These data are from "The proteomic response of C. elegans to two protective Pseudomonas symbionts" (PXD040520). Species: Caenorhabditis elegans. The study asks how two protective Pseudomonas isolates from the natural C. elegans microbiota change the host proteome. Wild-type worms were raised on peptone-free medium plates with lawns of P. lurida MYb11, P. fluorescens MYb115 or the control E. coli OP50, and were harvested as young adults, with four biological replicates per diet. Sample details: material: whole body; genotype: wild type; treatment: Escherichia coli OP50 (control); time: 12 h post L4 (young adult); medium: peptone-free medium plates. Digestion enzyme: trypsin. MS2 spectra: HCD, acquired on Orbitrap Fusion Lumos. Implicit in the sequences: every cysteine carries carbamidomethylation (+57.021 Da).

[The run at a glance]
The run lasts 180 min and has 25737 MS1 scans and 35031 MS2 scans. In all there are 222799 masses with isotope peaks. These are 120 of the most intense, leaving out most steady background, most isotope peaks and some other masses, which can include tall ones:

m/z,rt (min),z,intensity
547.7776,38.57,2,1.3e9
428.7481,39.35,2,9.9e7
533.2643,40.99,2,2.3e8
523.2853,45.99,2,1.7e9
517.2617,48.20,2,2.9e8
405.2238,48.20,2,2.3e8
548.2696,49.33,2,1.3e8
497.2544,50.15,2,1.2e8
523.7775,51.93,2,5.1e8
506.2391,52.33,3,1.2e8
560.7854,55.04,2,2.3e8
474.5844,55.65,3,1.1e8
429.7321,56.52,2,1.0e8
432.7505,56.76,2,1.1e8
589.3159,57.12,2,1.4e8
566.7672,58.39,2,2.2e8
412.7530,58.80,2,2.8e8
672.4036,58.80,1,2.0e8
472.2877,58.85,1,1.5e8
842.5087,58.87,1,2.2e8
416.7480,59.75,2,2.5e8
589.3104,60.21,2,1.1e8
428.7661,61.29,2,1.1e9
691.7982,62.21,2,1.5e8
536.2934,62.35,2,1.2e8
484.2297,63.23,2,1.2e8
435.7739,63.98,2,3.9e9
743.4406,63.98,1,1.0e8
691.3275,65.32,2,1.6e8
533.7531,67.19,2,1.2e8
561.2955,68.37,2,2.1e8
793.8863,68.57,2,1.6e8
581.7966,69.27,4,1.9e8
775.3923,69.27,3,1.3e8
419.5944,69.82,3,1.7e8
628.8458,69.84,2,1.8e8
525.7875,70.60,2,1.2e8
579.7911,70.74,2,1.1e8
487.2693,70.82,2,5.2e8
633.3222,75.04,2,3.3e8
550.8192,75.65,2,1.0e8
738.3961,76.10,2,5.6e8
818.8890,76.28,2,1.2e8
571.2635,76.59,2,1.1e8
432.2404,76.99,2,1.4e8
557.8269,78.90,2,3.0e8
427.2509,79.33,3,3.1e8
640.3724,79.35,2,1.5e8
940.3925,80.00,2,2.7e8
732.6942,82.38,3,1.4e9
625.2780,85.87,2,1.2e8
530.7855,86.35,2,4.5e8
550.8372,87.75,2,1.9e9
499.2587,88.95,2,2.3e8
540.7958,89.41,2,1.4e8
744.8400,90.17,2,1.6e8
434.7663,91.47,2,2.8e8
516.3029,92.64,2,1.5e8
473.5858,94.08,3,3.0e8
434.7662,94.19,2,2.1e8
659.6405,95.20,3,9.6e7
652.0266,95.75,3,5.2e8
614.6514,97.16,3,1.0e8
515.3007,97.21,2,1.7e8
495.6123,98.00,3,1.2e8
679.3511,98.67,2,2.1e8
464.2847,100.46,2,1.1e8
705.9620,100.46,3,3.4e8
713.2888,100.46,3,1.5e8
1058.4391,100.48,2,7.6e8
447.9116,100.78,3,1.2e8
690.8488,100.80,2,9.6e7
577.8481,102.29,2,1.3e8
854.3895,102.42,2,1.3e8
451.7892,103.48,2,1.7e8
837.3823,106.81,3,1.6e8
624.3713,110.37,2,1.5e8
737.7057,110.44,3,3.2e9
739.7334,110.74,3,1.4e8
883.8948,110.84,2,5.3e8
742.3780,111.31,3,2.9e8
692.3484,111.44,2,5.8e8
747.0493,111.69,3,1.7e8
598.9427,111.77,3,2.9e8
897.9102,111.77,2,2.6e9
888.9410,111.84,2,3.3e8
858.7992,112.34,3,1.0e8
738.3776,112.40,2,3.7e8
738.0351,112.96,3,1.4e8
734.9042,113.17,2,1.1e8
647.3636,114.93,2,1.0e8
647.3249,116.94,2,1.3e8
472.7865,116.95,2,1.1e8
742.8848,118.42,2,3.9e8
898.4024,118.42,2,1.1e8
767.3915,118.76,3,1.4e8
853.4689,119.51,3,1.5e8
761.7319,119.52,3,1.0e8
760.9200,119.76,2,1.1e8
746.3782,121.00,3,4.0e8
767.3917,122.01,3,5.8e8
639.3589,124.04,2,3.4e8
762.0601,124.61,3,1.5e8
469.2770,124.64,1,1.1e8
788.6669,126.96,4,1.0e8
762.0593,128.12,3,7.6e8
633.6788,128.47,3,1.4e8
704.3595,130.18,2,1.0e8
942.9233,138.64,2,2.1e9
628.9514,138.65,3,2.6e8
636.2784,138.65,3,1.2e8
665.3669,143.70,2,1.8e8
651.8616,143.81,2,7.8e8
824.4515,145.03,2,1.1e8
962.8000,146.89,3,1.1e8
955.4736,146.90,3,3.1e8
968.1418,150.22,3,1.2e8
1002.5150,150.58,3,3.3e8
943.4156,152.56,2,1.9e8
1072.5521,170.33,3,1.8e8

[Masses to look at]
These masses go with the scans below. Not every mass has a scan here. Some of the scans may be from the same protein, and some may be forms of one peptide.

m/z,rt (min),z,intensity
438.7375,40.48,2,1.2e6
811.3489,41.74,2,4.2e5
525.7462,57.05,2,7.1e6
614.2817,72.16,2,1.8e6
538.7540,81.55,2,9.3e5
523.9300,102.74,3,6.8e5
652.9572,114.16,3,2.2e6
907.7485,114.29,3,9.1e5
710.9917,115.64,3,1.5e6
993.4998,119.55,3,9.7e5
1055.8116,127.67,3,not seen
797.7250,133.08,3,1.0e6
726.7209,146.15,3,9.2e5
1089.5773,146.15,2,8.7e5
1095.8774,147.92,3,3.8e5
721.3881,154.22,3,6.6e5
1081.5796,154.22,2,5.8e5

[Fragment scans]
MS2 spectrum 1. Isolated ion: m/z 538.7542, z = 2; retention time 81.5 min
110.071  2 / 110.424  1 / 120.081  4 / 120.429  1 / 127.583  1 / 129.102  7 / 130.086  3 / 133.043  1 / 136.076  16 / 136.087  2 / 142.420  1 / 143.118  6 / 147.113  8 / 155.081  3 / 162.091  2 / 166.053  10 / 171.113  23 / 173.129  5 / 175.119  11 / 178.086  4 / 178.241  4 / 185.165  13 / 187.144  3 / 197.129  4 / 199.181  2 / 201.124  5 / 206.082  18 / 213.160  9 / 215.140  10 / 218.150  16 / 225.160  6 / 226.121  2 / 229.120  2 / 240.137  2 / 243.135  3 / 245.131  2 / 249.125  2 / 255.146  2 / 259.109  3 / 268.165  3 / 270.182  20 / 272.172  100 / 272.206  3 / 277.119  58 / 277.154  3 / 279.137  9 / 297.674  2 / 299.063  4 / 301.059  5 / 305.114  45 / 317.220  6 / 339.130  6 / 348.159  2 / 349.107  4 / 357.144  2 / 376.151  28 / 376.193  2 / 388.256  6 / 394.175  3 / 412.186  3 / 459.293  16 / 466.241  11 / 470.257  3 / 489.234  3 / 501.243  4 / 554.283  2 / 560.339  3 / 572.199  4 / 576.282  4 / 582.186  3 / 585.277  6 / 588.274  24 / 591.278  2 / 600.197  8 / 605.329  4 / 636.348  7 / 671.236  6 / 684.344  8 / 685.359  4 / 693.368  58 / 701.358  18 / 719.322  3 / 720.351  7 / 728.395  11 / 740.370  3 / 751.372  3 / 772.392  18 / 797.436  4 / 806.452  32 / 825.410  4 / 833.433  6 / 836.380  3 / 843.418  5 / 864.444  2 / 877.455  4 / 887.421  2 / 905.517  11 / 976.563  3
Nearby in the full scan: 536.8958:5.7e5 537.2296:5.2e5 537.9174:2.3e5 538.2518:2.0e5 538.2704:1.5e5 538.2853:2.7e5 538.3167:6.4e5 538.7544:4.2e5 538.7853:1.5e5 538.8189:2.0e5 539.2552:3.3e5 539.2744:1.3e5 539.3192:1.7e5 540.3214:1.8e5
Labelled peaks: 136.076: Imm-Y, 175.119: y1, 255.146: y2-NH3, 272.172: y2, 277.119: a2, 305.114: b2, 348.159: a3, 376.151: b3, 489.234: b4, 501.243: y5, 588.274: y6, 701.358: y7, 772.392: y8
Potential peptides: {"[+26.0157]-DYALSGGDPR": "highly likely, 85%"}
From: peptide-methionine (S)-S-oxide reductase (msra-1, O02089)

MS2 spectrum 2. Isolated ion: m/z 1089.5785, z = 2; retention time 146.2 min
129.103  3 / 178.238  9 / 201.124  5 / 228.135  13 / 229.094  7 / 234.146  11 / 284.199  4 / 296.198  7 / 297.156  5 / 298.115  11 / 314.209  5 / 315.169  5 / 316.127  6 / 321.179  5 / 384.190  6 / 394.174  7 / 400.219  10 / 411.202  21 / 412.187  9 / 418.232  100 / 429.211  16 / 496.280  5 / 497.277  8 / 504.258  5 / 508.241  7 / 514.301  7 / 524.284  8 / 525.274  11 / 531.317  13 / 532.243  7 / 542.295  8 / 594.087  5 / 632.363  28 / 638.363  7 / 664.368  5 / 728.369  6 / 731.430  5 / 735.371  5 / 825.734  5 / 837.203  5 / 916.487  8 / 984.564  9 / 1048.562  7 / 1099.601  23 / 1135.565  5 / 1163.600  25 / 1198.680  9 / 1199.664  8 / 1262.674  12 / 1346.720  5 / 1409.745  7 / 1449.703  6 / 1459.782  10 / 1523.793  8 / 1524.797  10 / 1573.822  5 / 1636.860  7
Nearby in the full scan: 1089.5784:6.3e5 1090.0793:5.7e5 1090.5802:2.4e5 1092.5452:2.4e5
Labelled peaks: 129.103: y1-H2O, 201.124: int(SL), 228.135: b2, 229.094: int(NN), 234.146: y2, 296.198: int(SLL-H2O), 297.156: int(NSL-H2O), 298.115: int(NNS-H2O), 314.209: int(SLL), 315.169: int(NSL), 316.127: int(NNS), 321.179: y3, 400.219: y4-H2O, 411.202: b4-H2O, 412.187: b4-NH3, 418.232: y4, 429.211: b4, 514.301: a5, 524.284: b5-H2O, 525.274: b5-NH3, 531.317: y5, 542.295: b5, 632.363: y6, 638.363: b6-NH3, 731.430: y7, 916.487: b8, 1048.562: y10, 1099.601: y11-CH4SO, 1163.600: y11, 1198.680: y12-CH4SO, 1262.674: y12, 1409.745: y13, 1459.782: y14-CH4SO, 1523.793: y14, 1524.797: y14 isotope, 1636.860: y15
Potential peptides: {"INNSLLNFVN[+0.9840]GM[+15.9949]LVTLPSSK": "highly likely, 95%"}
From: Cytochrome b (ctb-1, P24890)

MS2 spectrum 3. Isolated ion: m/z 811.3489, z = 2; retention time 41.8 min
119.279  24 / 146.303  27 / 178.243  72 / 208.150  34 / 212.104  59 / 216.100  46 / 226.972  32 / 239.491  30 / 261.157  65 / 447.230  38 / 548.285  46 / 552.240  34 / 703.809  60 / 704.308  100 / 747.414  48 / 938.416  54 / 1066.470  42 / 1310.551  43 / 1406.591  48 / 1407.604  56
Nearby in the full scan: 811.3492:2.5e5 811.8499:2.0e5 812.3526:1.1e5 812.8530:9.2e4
Labelled peaks: 212.104: int(NP), 216.100: b2, 261.157: y2, 447.230: y3, 548.285: y4, 703.809: y11++, 704.308: y11++ isotope, 938.416: y7, 1066.470: y8, 1406.591: y11, 1407.604: y11 isotope
Potential peptides: {"TNPNEQTCETWNK": "almost certain, 99%"}
From: DUF19 domain-containing protein (CELE_D1086.6, O17729)

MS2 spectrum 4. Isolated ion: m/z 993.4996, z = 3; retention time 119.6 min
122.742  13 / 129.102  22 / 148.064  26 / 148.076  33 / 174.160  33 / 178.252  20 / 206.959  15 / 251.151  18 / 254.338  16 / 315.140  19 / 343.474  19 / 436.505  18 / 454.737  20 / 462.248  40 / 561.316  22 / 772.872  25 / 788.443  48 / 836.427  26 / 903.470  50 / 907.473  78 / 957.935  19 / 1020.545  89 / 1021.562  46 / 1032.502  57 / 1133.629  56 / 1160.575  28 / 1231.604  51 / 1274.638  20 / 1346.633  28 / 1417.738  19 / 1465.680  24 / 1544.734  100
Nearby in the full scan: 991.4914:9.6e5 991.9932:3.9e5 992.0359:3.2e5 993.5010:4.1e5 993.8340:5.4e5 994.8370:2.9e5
Labelled peaks: 251.151: b2, 462.248: y3, 561.316: y4, 772.872: y14++, 788.443: y7, 836.427: b7, 903.470: y8, 907.473: b8, 1020.545: b9, 1032.502: y9, 1133.629: b10, 1160.575: y10, 1231.604: y11, 1346.633: y12, 1417.738: b13-NH3, 1544.734: y14
Potential peptides: {"LHVQQTEALLAETPTDAQEDGAVVTWR": "almost certain, 99%"}
From: Ribosome biogenesis protein BOP1 homolog (Y48B6A.1, Q9U2A9)

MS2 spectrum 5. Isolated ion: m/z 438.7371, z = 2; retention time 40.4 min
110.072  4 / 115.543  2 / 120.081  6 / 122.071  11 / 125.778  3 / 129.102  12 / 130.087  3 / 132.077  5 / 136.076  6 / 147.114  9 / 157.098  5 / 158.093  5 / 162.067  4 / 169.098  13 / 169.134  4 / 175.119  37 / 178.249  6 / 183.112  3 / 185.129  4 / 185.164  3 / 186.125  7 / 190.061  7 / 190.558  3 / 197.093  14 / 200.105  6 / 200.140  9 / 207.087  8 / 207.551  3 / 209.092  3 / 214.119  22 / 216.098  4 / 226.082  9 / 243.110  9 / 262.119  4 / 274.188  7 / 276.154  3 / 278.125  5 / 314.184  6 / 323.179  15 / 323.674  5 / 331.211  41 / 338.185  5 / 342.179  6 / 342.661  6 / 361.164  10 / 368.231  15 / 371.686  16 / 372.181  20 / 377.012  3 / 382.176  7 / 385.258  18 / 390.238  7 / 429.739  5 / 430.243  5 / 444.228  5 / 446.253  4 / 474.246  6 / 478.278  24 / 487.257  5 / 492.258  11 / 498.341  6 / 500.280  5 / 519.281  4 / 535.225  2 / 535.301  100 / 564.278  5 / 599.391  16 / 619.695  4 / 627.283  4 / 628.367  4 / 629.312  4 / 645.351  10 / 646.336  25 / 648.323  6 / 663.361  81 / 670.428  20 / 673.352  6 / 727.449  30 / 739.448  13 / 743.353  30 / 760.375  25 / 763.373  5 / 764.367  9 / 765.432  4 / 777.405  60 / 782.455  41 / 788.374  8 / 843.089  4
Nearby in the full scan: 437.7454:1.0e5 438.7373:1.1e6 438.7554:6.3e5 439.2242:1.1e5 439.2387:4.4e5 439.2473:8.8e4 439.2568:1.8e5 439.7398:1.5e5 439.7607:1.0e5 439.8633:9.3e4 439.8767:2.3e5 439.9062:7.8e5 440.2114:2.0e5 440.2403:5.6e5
Labelled peaks: 120.081: Imm-F, 129.102: int(GV-CO), 157.098: int(GV), 158.093: y1-NH3, 175.119: y1, 186.125: a2, 197.093: b2-NH3, 214.119: b2, 243.110: int(NQ), 262.119: int(GFG), 274.188: y2, 314.184: a3, 323.674: y6-NH3++, 331.211: y3, 342.179: b3, 382.176: b4-NH3, 429.739: prec-H2O++, 430.243: prec-H2O++ isotope, 478.278: y4, 535.301: y5, 646.336: y6-NH3, 663.361: y6, 760.375: y7-NH3, 777.405: y7
Potential peptides: {"VNQGFGVR": "almost certain, 99%"}
From: Growth hormone-inducible transmembrane protein (CELE_K11H12.8, P91373)

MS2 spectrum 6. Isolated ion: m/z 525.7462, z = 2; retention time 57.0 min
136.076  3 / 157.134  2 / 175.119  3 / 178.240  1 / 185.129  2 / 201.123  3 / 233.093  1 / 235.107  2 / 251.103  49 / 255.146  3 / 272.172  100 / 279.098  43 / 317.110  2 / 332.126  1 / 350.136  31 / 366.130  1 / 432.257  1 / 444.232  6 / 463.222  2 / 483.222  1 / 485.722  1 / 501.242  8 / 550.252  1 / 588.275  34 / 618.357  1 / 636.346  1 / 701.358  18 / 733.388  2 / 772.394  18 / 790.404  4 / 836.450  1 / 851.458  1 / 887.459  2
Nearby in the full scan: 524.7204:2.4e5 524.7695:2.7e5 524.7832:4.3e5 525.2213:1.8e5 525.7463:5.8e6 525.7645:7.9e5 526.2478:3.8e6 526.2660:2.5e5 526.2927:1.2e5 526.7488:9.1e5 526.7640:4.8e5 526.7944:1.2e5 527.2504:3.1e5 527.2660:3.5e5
Compared with scan 1, this peptide measures about 26.02 Da lighter. Recurring here: scan 1's y1, y2, y5, y6, y7 and y8. Moved by the same mass: scan 1's b2 to 279.098, b3 to 350.136, b4 to 463.222.
Labelled peaks: 136.076: Imm-Y, 157.134: int(AL-CO), 175.119: y1, 185.129: int(AL), 201.123: int(LS), 235.107: int(YA), 251.103: a2, 255.146: y2-NH3, 272.172: y2, 279.098: b2, 317.110: int(SGGD), 332.126: b3-H2O, 350.136: b3, 463.222: b4, 501.242: y5, 550.252: b5, 588.275: y6, 701.358: y7, 772.394: y8
Potential peptides: {"DYALSGGDPR": "almost certain, 99%"}
From: peptide-methionine (S)-S-oxide reductase (msra-1, O02089)

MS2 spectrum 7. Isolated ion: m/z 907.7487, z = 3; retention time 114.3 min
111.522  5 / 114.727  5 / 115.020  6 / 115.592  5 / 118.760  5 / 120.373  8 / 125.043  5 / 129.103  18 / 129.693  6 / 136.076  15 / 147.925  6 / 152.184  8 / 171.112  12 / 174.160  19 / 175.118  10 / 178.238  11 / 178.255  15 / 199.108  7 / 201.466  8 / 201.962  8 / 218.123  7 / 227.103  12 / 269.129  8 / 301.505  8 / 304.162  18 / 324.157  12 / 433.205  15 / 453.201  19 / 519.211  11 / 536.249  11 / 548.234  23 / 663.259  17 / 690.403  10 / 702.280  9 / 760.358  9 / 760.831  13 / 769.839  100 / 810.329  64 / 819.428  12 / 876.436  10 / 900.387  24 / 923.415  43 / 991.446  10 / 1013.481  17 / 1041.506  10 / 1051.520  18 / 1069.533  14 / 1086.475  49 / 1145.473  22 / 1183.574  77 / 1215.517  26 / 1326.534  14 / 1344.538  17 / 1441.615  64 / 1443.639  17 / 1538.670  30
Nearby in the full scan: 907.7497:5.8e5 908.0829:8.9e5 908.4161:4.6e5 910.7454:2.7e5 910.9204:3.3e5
Labelled peaks: 136.076: Imm-Y, 171.112: b2, 175.118: y1, 199.108: int(PT), 227.103: int(PE), 304.162: y2, 324.157: int(PPE), 433.205: y3, 453.201: y7-H2O++, 519.211: int(PEEY), 536.249: int(PTHAE), 548.234: y4, 663.259: y5, 690.403: b7, 760.831: y12-H2O++, 769.839: y12++, 810.329: y6, 819.428: b8, 923.415: y7, 1051.520: b10-H2O, 1069.533: b10, 1086.475: y8, 1183.574: b11, 1215.517: y9, 1326.534: y10-H2O, 1441.615: y11, 1538.670: y12
Potential peptides: {"VALPTHAESYNPPEEYIFDDEER": "almost certain, 99%"}
From: Ribosome biogenesis protein BOP1 homolog (Y48B6A.1, Q9U2A9)

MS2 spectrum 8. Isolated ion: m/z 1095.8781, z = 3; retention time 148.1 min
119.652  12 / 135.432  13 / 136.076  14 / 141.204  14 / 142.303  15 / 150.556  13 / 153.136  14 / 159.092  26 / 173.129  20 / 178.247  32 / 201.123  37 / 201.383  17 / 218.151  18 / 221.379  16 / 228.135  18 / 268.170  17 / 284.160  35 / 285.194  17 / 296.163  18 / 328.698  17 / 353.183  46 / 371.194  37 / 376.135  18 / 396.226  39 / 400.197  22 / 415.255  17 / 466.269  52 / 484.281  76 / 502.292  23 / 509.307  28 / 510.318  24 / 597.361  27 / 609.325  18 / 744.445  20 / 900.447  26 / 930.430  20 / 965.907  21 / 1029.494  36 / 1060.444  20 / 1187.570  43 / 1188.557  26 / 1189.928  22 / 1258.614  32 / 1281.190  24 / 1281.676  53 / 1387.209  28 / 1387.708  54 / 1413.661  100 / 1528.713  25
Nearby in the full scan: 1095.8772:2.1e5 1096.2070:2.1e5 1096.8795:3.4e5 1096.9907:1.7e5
Labelled peaks: 136.076: Imm-Y, 173.129: a2, 201.123: b2, 218.151: y2, 284.160: b3-H2O, 296.163: y5-H2O++, 371.194: b4-H2O, 396.226: int(PAVQ), 415.255: int(ITSL), 484.281: b5-H2O, 502.292: b5, 509.307: int(PAVQI), 597.361: b6-H2O, 609.325: y5, 900.447: y7, 1029.494: y8, 1187.570: y10, 1413.661: y12
Potential peptides: {"SITSLLPAVQIAEGGASYNPESAEYQEYVAK": "highly likely, 90%"}
From: Ribosome biogenesis protein NOP53 (Y39B6A.33, Q9NEU5)

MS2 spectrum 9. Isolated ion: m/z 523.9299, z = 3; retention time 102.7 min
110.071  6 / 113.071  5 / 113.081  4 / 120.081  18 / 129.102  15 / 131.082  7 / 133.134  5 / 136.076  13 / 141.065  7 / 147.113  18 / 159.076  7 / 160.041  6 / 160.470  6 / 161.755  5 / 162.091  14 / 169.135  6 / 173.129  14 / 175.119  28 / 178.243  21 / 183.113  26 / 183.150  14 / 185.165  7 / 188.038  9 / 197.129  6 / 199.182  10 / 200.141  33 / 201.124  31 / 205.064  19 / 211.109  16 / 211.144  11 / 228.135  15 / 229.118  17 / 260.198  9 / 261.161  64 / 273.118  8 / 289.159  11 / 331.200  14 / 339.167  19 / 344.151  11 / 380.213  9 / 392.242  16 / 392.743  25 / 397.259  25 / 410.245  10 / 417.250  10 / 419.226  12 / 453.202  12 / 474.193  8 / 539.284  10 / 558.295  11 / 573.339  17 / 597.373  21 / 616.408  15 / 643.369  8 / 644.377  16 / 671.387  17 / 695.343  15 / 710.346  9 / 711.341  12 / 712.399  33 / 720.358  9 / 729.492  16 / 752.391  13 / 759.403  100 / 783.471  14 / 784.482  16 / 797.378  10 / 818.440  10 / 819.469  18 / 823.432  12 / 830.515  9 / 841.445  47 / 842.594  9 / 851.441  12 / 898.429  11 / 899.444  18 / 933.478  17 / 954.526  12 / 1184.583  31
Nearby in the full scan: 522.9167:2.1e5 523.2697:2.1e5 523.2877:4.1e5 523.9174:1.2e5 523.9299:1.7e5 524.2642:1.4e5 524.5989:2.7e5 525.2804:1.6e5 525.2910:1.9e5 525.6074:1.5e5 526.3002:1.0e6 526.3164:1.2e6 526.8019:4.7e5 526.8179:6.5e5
Labelled peaks: 110.071: Imm-H, 129.102: y1-H2O, 131.082: a2, 141.065: b2-H2O, 147.113: y1, 159.076: b2, 260.198: y2, 273.118: b3, 397.259: y3, 597.373: y5, 711.341: b7-H2O, 712.399: y6, 823.432: y7-H2O, 841.445: y7, 954.526: y8, 1184.583: y10
Potential peptides: {"GTNIDDIEDSIHIK": "almost certain, 99%"}
From: Ribosome biogenesis protein NOP53 (Y39B6A.33, Q9NEU5)

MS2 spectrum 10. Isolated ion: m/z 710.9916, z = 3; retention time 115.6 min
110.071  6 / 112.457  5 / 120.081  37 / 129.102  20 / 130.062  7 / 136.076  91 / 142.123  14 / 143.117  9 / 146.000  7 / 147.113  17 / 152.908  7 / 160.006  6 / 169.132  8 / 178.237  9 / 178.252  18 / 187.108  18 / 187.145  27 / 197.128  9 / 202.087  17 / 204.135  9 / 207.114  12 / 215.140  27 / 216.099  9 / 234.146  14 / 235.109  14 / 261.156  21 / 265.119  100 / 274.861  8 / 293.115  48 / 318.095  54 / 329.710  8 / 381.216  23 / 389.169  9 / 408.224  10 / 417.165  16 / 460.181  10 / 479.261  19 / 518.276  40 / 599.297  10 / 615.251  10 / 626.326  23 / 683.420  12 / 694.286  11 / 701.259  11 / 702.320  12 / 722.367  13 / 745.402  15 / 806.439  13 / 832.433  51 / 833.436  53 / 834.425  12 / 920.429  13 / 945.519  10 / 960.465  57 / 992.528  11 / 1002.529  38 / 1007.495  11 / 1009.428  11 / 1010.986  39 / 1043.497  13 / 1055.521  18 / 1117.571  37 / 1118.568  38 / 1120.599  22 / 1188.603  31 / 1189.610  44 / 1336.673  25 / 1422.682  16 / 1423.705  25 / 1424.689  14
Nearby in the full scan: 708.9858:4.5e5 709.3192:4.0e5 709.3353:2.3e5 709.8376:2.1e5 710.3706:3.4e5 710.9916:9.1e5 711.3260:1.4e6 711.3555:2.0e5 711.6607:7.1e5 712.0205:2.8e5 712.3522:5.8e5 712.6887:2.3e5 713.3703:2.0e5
Labelled peaks: 110.071: Imm-H, 120.081: Imm-F, 129.102: y1-H2O, 136.076: Imm-Y, 147.113: y1, 234.146: y2, 265.119: a2, 293.115: b2, 318.095: int(SDD), 381.216: y3, 417.165: int(SDDV), 518.276: y4, 745.402: y6, 832.433: y7, 833.436: y7 isotope, 945.519: y8, 1117.571: y10, 1118.568: y10 isotope, 1188.603: y11, 1189.610: y11 isotope
Potential peptides: {"YESDDVSFADGISNIHFSK": "almost certain, 99%"}
From: UDP-glucuronosyltransferase (ugt-26, H2KYQ0)

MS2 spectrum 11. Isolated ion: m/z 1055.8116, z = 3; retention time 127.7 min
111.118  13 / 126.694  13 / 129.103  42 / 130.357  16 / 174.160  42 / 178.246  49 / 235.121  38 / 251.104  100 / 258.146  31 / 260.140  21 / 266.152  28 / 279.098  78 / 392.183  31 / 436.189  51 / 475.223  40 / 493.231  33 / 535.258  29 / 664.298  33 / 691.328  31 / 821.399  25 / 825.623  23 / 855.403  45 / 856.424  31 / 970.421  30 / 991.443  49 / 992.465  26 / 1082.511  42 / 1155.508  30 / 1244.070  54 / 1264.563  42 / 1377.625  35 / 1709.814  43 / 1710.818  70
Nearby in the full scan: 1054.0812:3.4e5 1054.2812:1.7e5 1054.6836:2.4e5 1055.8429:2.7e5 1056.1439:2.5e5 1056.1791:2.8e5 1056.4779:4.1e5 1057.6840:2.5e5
Labelled peaks: 129.103: y1-H2O, 235.121: int(PH), 251.104: a2, 258.146: y2-H2O, 279.098: b2, 392.183: b3, 436.189: y3, 475.223: b4-H2O, 493.231: b4, 535.258: y4, 664.298: y5, 991.443: y8, 1709.814: y15, 1710.818: y15 isotope
Potential peptides: {"DYITWCQSACGIPHVLASNPTEEVCEK as its M+1 isotope": "highly likely, 85%"}
From: DUF19 domain-containing protein (CELE_D1086.6, O17729)

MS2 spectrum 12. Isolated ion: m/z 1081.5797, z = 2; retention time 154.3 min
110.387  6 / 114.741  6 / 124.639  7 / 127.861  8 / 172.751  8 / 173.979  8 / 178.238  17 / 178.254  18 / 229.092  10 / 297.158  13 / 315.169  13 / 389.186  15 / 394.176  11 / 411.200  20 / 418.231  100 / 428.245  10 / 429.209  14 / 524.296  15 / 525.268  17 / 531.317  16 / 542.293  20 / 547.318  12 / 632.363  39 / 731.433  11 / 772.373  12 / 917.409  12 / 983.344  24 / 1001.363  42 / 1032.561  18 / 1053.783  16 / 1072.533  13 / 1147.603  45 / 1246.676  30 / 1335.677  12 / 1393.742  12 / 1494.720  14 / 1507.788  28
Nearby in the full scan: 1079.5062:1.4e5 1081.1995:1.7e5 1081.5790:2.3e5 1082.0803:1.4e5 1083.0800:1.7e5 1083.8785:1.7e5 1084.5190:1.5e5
Relative to scan 2, this peptide measures about 16.00 Da lighter. Shared peaks include that scan's b4, b5, y4, y5, y6 and y7. Shifted by that mass: that scan's y11 to 1147.603, y12 to 1246.676, y13 to 1393.742, y14 to 1507.788.
Labelled peaks: 229.092: int(NN), 297.158: int(NSL-H2O), 315.169: int(NSL), 411.200: b4-H2O, 418.231: y4, 429.209: b4, 525.268: b5-NH3, 531.317: y5, 542.293: b5, 632.363: y6, 731.433: y7, 1147.603: y11, 1246.676: y12, 1393.742: y13, 1507.788: y14
Potential peptides: {"INNSLLNFVN[+0.9840]GMLVTLPSSK": "highly likely, 95%"}
From: Cytochrome b (ctb-1, P24890)

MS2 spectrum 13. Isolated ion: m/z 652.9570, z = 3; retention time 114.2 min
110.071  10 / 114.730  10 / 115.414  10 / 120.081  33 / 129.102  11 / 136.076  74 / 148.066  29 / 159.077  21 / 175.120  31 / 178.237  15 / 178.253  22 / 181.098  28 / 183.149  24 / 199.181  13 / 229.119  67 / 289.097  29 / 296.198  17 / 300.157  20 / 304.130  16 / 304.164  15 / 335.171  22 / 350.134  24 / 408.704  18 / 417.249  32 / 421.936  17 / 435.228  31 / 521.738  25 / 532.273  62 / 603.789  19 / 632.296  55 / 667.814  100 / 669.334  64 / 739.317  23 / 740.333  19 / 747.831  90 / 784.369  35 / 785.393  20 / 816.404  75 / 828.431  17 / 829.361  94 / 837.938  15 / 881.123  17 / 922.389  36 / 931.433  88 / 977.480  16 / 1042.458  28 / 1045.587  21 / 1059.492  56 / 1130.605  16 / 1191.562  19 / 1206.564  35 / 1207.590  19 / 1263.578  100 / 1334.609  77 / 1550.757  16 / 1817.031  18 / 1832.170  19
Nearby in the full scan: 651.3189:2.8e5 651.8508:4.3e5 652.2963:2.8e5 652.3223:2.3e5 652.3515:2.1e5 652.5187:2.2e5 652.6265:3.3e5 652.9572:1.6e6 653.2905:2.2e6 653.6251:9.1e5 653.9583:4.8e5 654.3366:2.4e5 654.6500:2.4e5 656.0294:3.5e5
Labelled peaks: 110.071: Imm-H, 120.081: Imm-F, 136.076: Imm-Y, 175.120: y1, 229.119: b2, 289.097: int(CAG), 300.157: b3, 304.164: y2, 335.171: y5++, 350.134: int(N[+0.9840]AY), 408.704: y6++, 417.249: y3, 521.738: y8-NH3++, 532.273: y4, 603.789: y9++, 632.296: y10++, 667.814: y11++, 669.334: y5, 739.317: y12-NH3++, 747.831: y12++, 816.404: y6, 829.361: y13++, 922.389: y15++, 931.433: y7, 1042.458: y8-NH3, 1059.492: y8, 1206.564: y9, 1263.578: y10, 1334.609: y11
Potential peptides: {"LN[+0.9840]AYCAGFQDFHDLER": "almost certain, 99%"}
From: peptide-methionine (S)-S-oxide reductase (msra-1, O02089)

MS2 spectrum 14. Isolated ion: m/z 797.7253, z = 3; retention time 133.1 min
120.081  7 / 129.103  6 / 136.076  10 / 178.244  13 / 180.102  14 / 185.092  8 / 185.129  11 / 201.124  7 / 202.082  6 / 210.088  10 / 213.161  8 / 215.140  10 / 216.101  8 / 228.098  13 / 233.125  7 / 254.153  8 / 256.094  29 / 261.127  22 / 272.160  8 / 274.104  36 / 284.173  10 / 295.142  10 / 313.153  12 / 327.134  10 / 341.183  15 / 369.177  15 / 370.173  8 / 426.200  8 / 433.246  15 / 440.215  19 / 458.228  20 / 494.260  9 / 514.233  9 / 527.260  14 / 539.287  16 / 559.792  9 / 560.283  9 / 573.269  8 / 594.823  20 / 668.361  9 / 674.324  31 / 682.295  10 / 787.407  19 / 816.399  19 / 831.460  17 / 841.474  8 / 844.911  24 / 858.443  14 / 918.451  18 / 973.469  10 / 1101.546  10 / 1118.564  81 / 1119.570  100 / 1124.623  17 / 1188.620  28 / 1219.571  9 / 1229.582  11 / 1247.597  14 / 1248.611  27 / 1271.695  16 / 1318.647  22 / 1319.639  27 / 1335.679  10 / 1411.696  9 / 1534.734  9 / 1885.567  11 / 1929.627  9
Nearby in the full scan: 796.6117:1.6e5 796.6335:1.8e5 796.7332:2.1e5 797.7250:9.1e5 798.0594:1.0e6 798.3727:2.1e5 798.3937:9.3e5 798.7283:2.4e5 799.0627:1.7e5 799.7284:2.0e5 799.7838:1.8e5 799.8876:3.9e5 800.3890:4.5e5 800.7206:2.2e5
Labelled peaks: 120.081: Imm-F, 129.103: y1-H2O, 136.076: Imm-Y, 254.153: int(GTI-H2O), 256.094: b3-H2O, 272.160: int(GTI), 274.104: b3, 284.173: y2, 295.142: int(PSQ-H2O), 313.153: int(PSQ), 369.177: b4-H2O, 370.173: int(GPSQ), 426.200: int(QAEP), 440.215: b5-H2O, 458.228: b5, 527.260: y4, 539.287: b6-H2O, 559.792: y9++, 674.324: y5, 787.407: y6, 858.443: b9, 1101.546: y9-NH3, 1118.564: y9, 1119.570: y9 isotope, 1229.582: y10-H2O, 1247.597: y10, 1318.647: y11, 1319.639: y11 isotope
Potential peptides: {"DGTIAVFGPSQAEPYAIFNEHK": "highly likely, 90%"}
From: Ubiquitin fusion degradation protein 3 homolog (ufd-3, G5EES6)

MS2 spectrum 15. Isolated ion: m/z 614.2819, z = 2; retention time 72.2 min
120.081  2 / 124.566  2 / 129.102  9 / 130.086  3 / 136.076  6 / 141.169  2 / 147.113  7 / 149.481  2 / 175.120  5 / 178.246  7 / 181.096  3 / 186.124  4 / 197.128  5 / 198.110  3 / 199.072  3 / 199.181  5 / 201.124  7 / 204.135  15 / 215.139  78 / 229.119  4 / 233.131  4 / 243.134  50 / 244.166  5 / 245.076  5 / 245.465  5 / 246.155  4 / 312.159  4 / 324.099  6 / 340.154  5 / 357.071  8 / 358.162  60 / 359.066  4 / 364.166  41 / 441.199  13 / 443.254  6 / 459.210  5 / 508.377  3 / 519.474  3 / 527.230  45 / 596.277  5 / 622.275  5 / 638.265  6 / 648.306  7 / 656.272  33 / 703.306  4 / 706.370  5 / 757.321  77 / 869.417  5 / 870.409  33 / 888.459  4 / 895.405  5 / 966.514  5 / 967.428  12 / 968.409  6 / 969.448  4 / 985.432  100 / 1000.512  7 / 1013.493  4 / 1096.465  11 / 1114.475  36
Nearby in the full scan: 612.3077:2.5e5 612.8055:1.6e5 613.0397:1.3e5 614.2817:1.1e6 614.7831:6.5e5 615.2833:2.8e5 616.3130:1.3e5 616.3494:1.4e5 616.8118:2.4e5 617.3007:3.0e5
Labelled peaks: 129.102: y1-H2O, 130.086: y1-NH3, 136.076: Imm-Y, 147.113: y1, 186.124: y2-H2O, 201.124: int(DL-CO), 204.135: y2, 215.139: a2, 229.119: int(DL), 243.134: b2, 245.076: int(ED), 324.099: int(YC), 340.154: b3-H2O, 358.162: b3, 364.166: y3, 459.210: int(EDLT), 527.230: y4, 638.265: y5-H2O, 656.272: y5, 757.321: y6, 870.409: y7, 967.428: y8-H2O, 968.409: y8-NH3, 985.432: y8, 1096.465: y9-H2O, 1114.475: y9
Potential peptides: {"LEDLTEYCGK": "almost certain, 99%"}
From: DUF19 domain-containing protein (CELE_D1086.6, O17729)

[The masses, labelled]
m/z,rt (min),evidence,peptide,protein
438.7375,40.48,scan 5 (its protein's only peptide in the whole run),VNQGFGVR,Growth hormone-inducible transmembrane protein (P91373) (rests on one peptide)
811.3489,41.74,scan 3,TNPNEQTCETWNK,DUF19 domain-containing protein (O17729)
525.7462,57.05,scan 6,DYALSGGDPR,msra-1
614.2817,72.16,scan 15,LEDLTEYCGK,DUF19 domain-containing protein (O17729)
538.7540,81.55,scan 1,[+26.0157]-DYALSGGDPR,msra-1
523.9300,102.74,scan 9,GTNIDDIEDSIHIK,Y39B6A.33
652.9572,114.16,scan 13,LN[+0.9840]AYCAGFQDFHDLER,msra-1
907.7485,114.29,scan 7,VALPTHAESYNPPEEYIFDDEER,Y48B6A.1
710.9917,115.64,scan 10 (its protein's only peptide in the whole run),YESDDVSFADGISNIHFSK,ugt-26 (rests on one peptide)
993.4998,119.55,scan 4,LHVQQTEALLAETPTDAQEDGAVVTWR,Y48B6A.1
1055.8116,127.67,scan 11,DYITWCQSACGIPHVLASNPTEEVCEK as its M+1 isotope,DUF19 domain-containing protein (O17729)
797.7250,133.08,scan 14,DGTIAVFGPSQAEPYAIFNEHK,ufd-3
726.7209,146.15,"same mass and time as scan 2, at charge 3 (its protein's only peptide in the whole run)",INNSLLNFVN[+0.9840]GM[+15.9949]LVTLPSSK,ctb-1 (rests on one peptide)
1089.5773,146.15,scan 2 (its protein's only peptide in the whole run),INNSLLNFVN[+0.9840]GM[+15.9949]LVTLPSSK,ctb-1 (rests on one peptide)
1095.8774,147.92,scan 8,SITSLLPAVQIAEGGASYNPESAEYQEYVAK,Y39B6A.33
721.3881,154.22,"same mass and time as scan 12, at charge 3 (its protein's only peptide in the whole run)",INNSLLNFVN[+0.9840]GMLVTLPSSK,ctb-1 (rests on one peptide)
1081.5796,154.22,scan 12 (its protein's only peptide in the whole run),INNSLLNFVN[+0.9840]GMLVTLPSSK,ctb-1 (rests on one peptide)

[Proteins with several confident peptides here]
- Scans 1, 6 and 13: 2 peptides of peptide-methionine (S)-S-oxide reductase (msra-1, O02089). These scans cover residues 162-177 and 194-203 of its 207 residues.
- Scans 3, 11 and 15: 3 peptides of DUF19 domain-containing protein (CELE_D1086.6, O17729). These scans cover residues 38-50, 81-107 and 259-268 of its 291 residues.
- Scans 4 and 7: 2 peptides of Ribosome biogenesis protein BOP1 homolog (Y48B6A.1, Q9U2A9). These scans cover residues 236-258 and 423-449 of its 674 residues.
- Scans 8 and 9: 2 peptides of Ribosome biogenesis protein NOP53 (Y39B6A.33, Q9NEU5). These scans cover residues 23-36 and 174-204 of its 438 residues.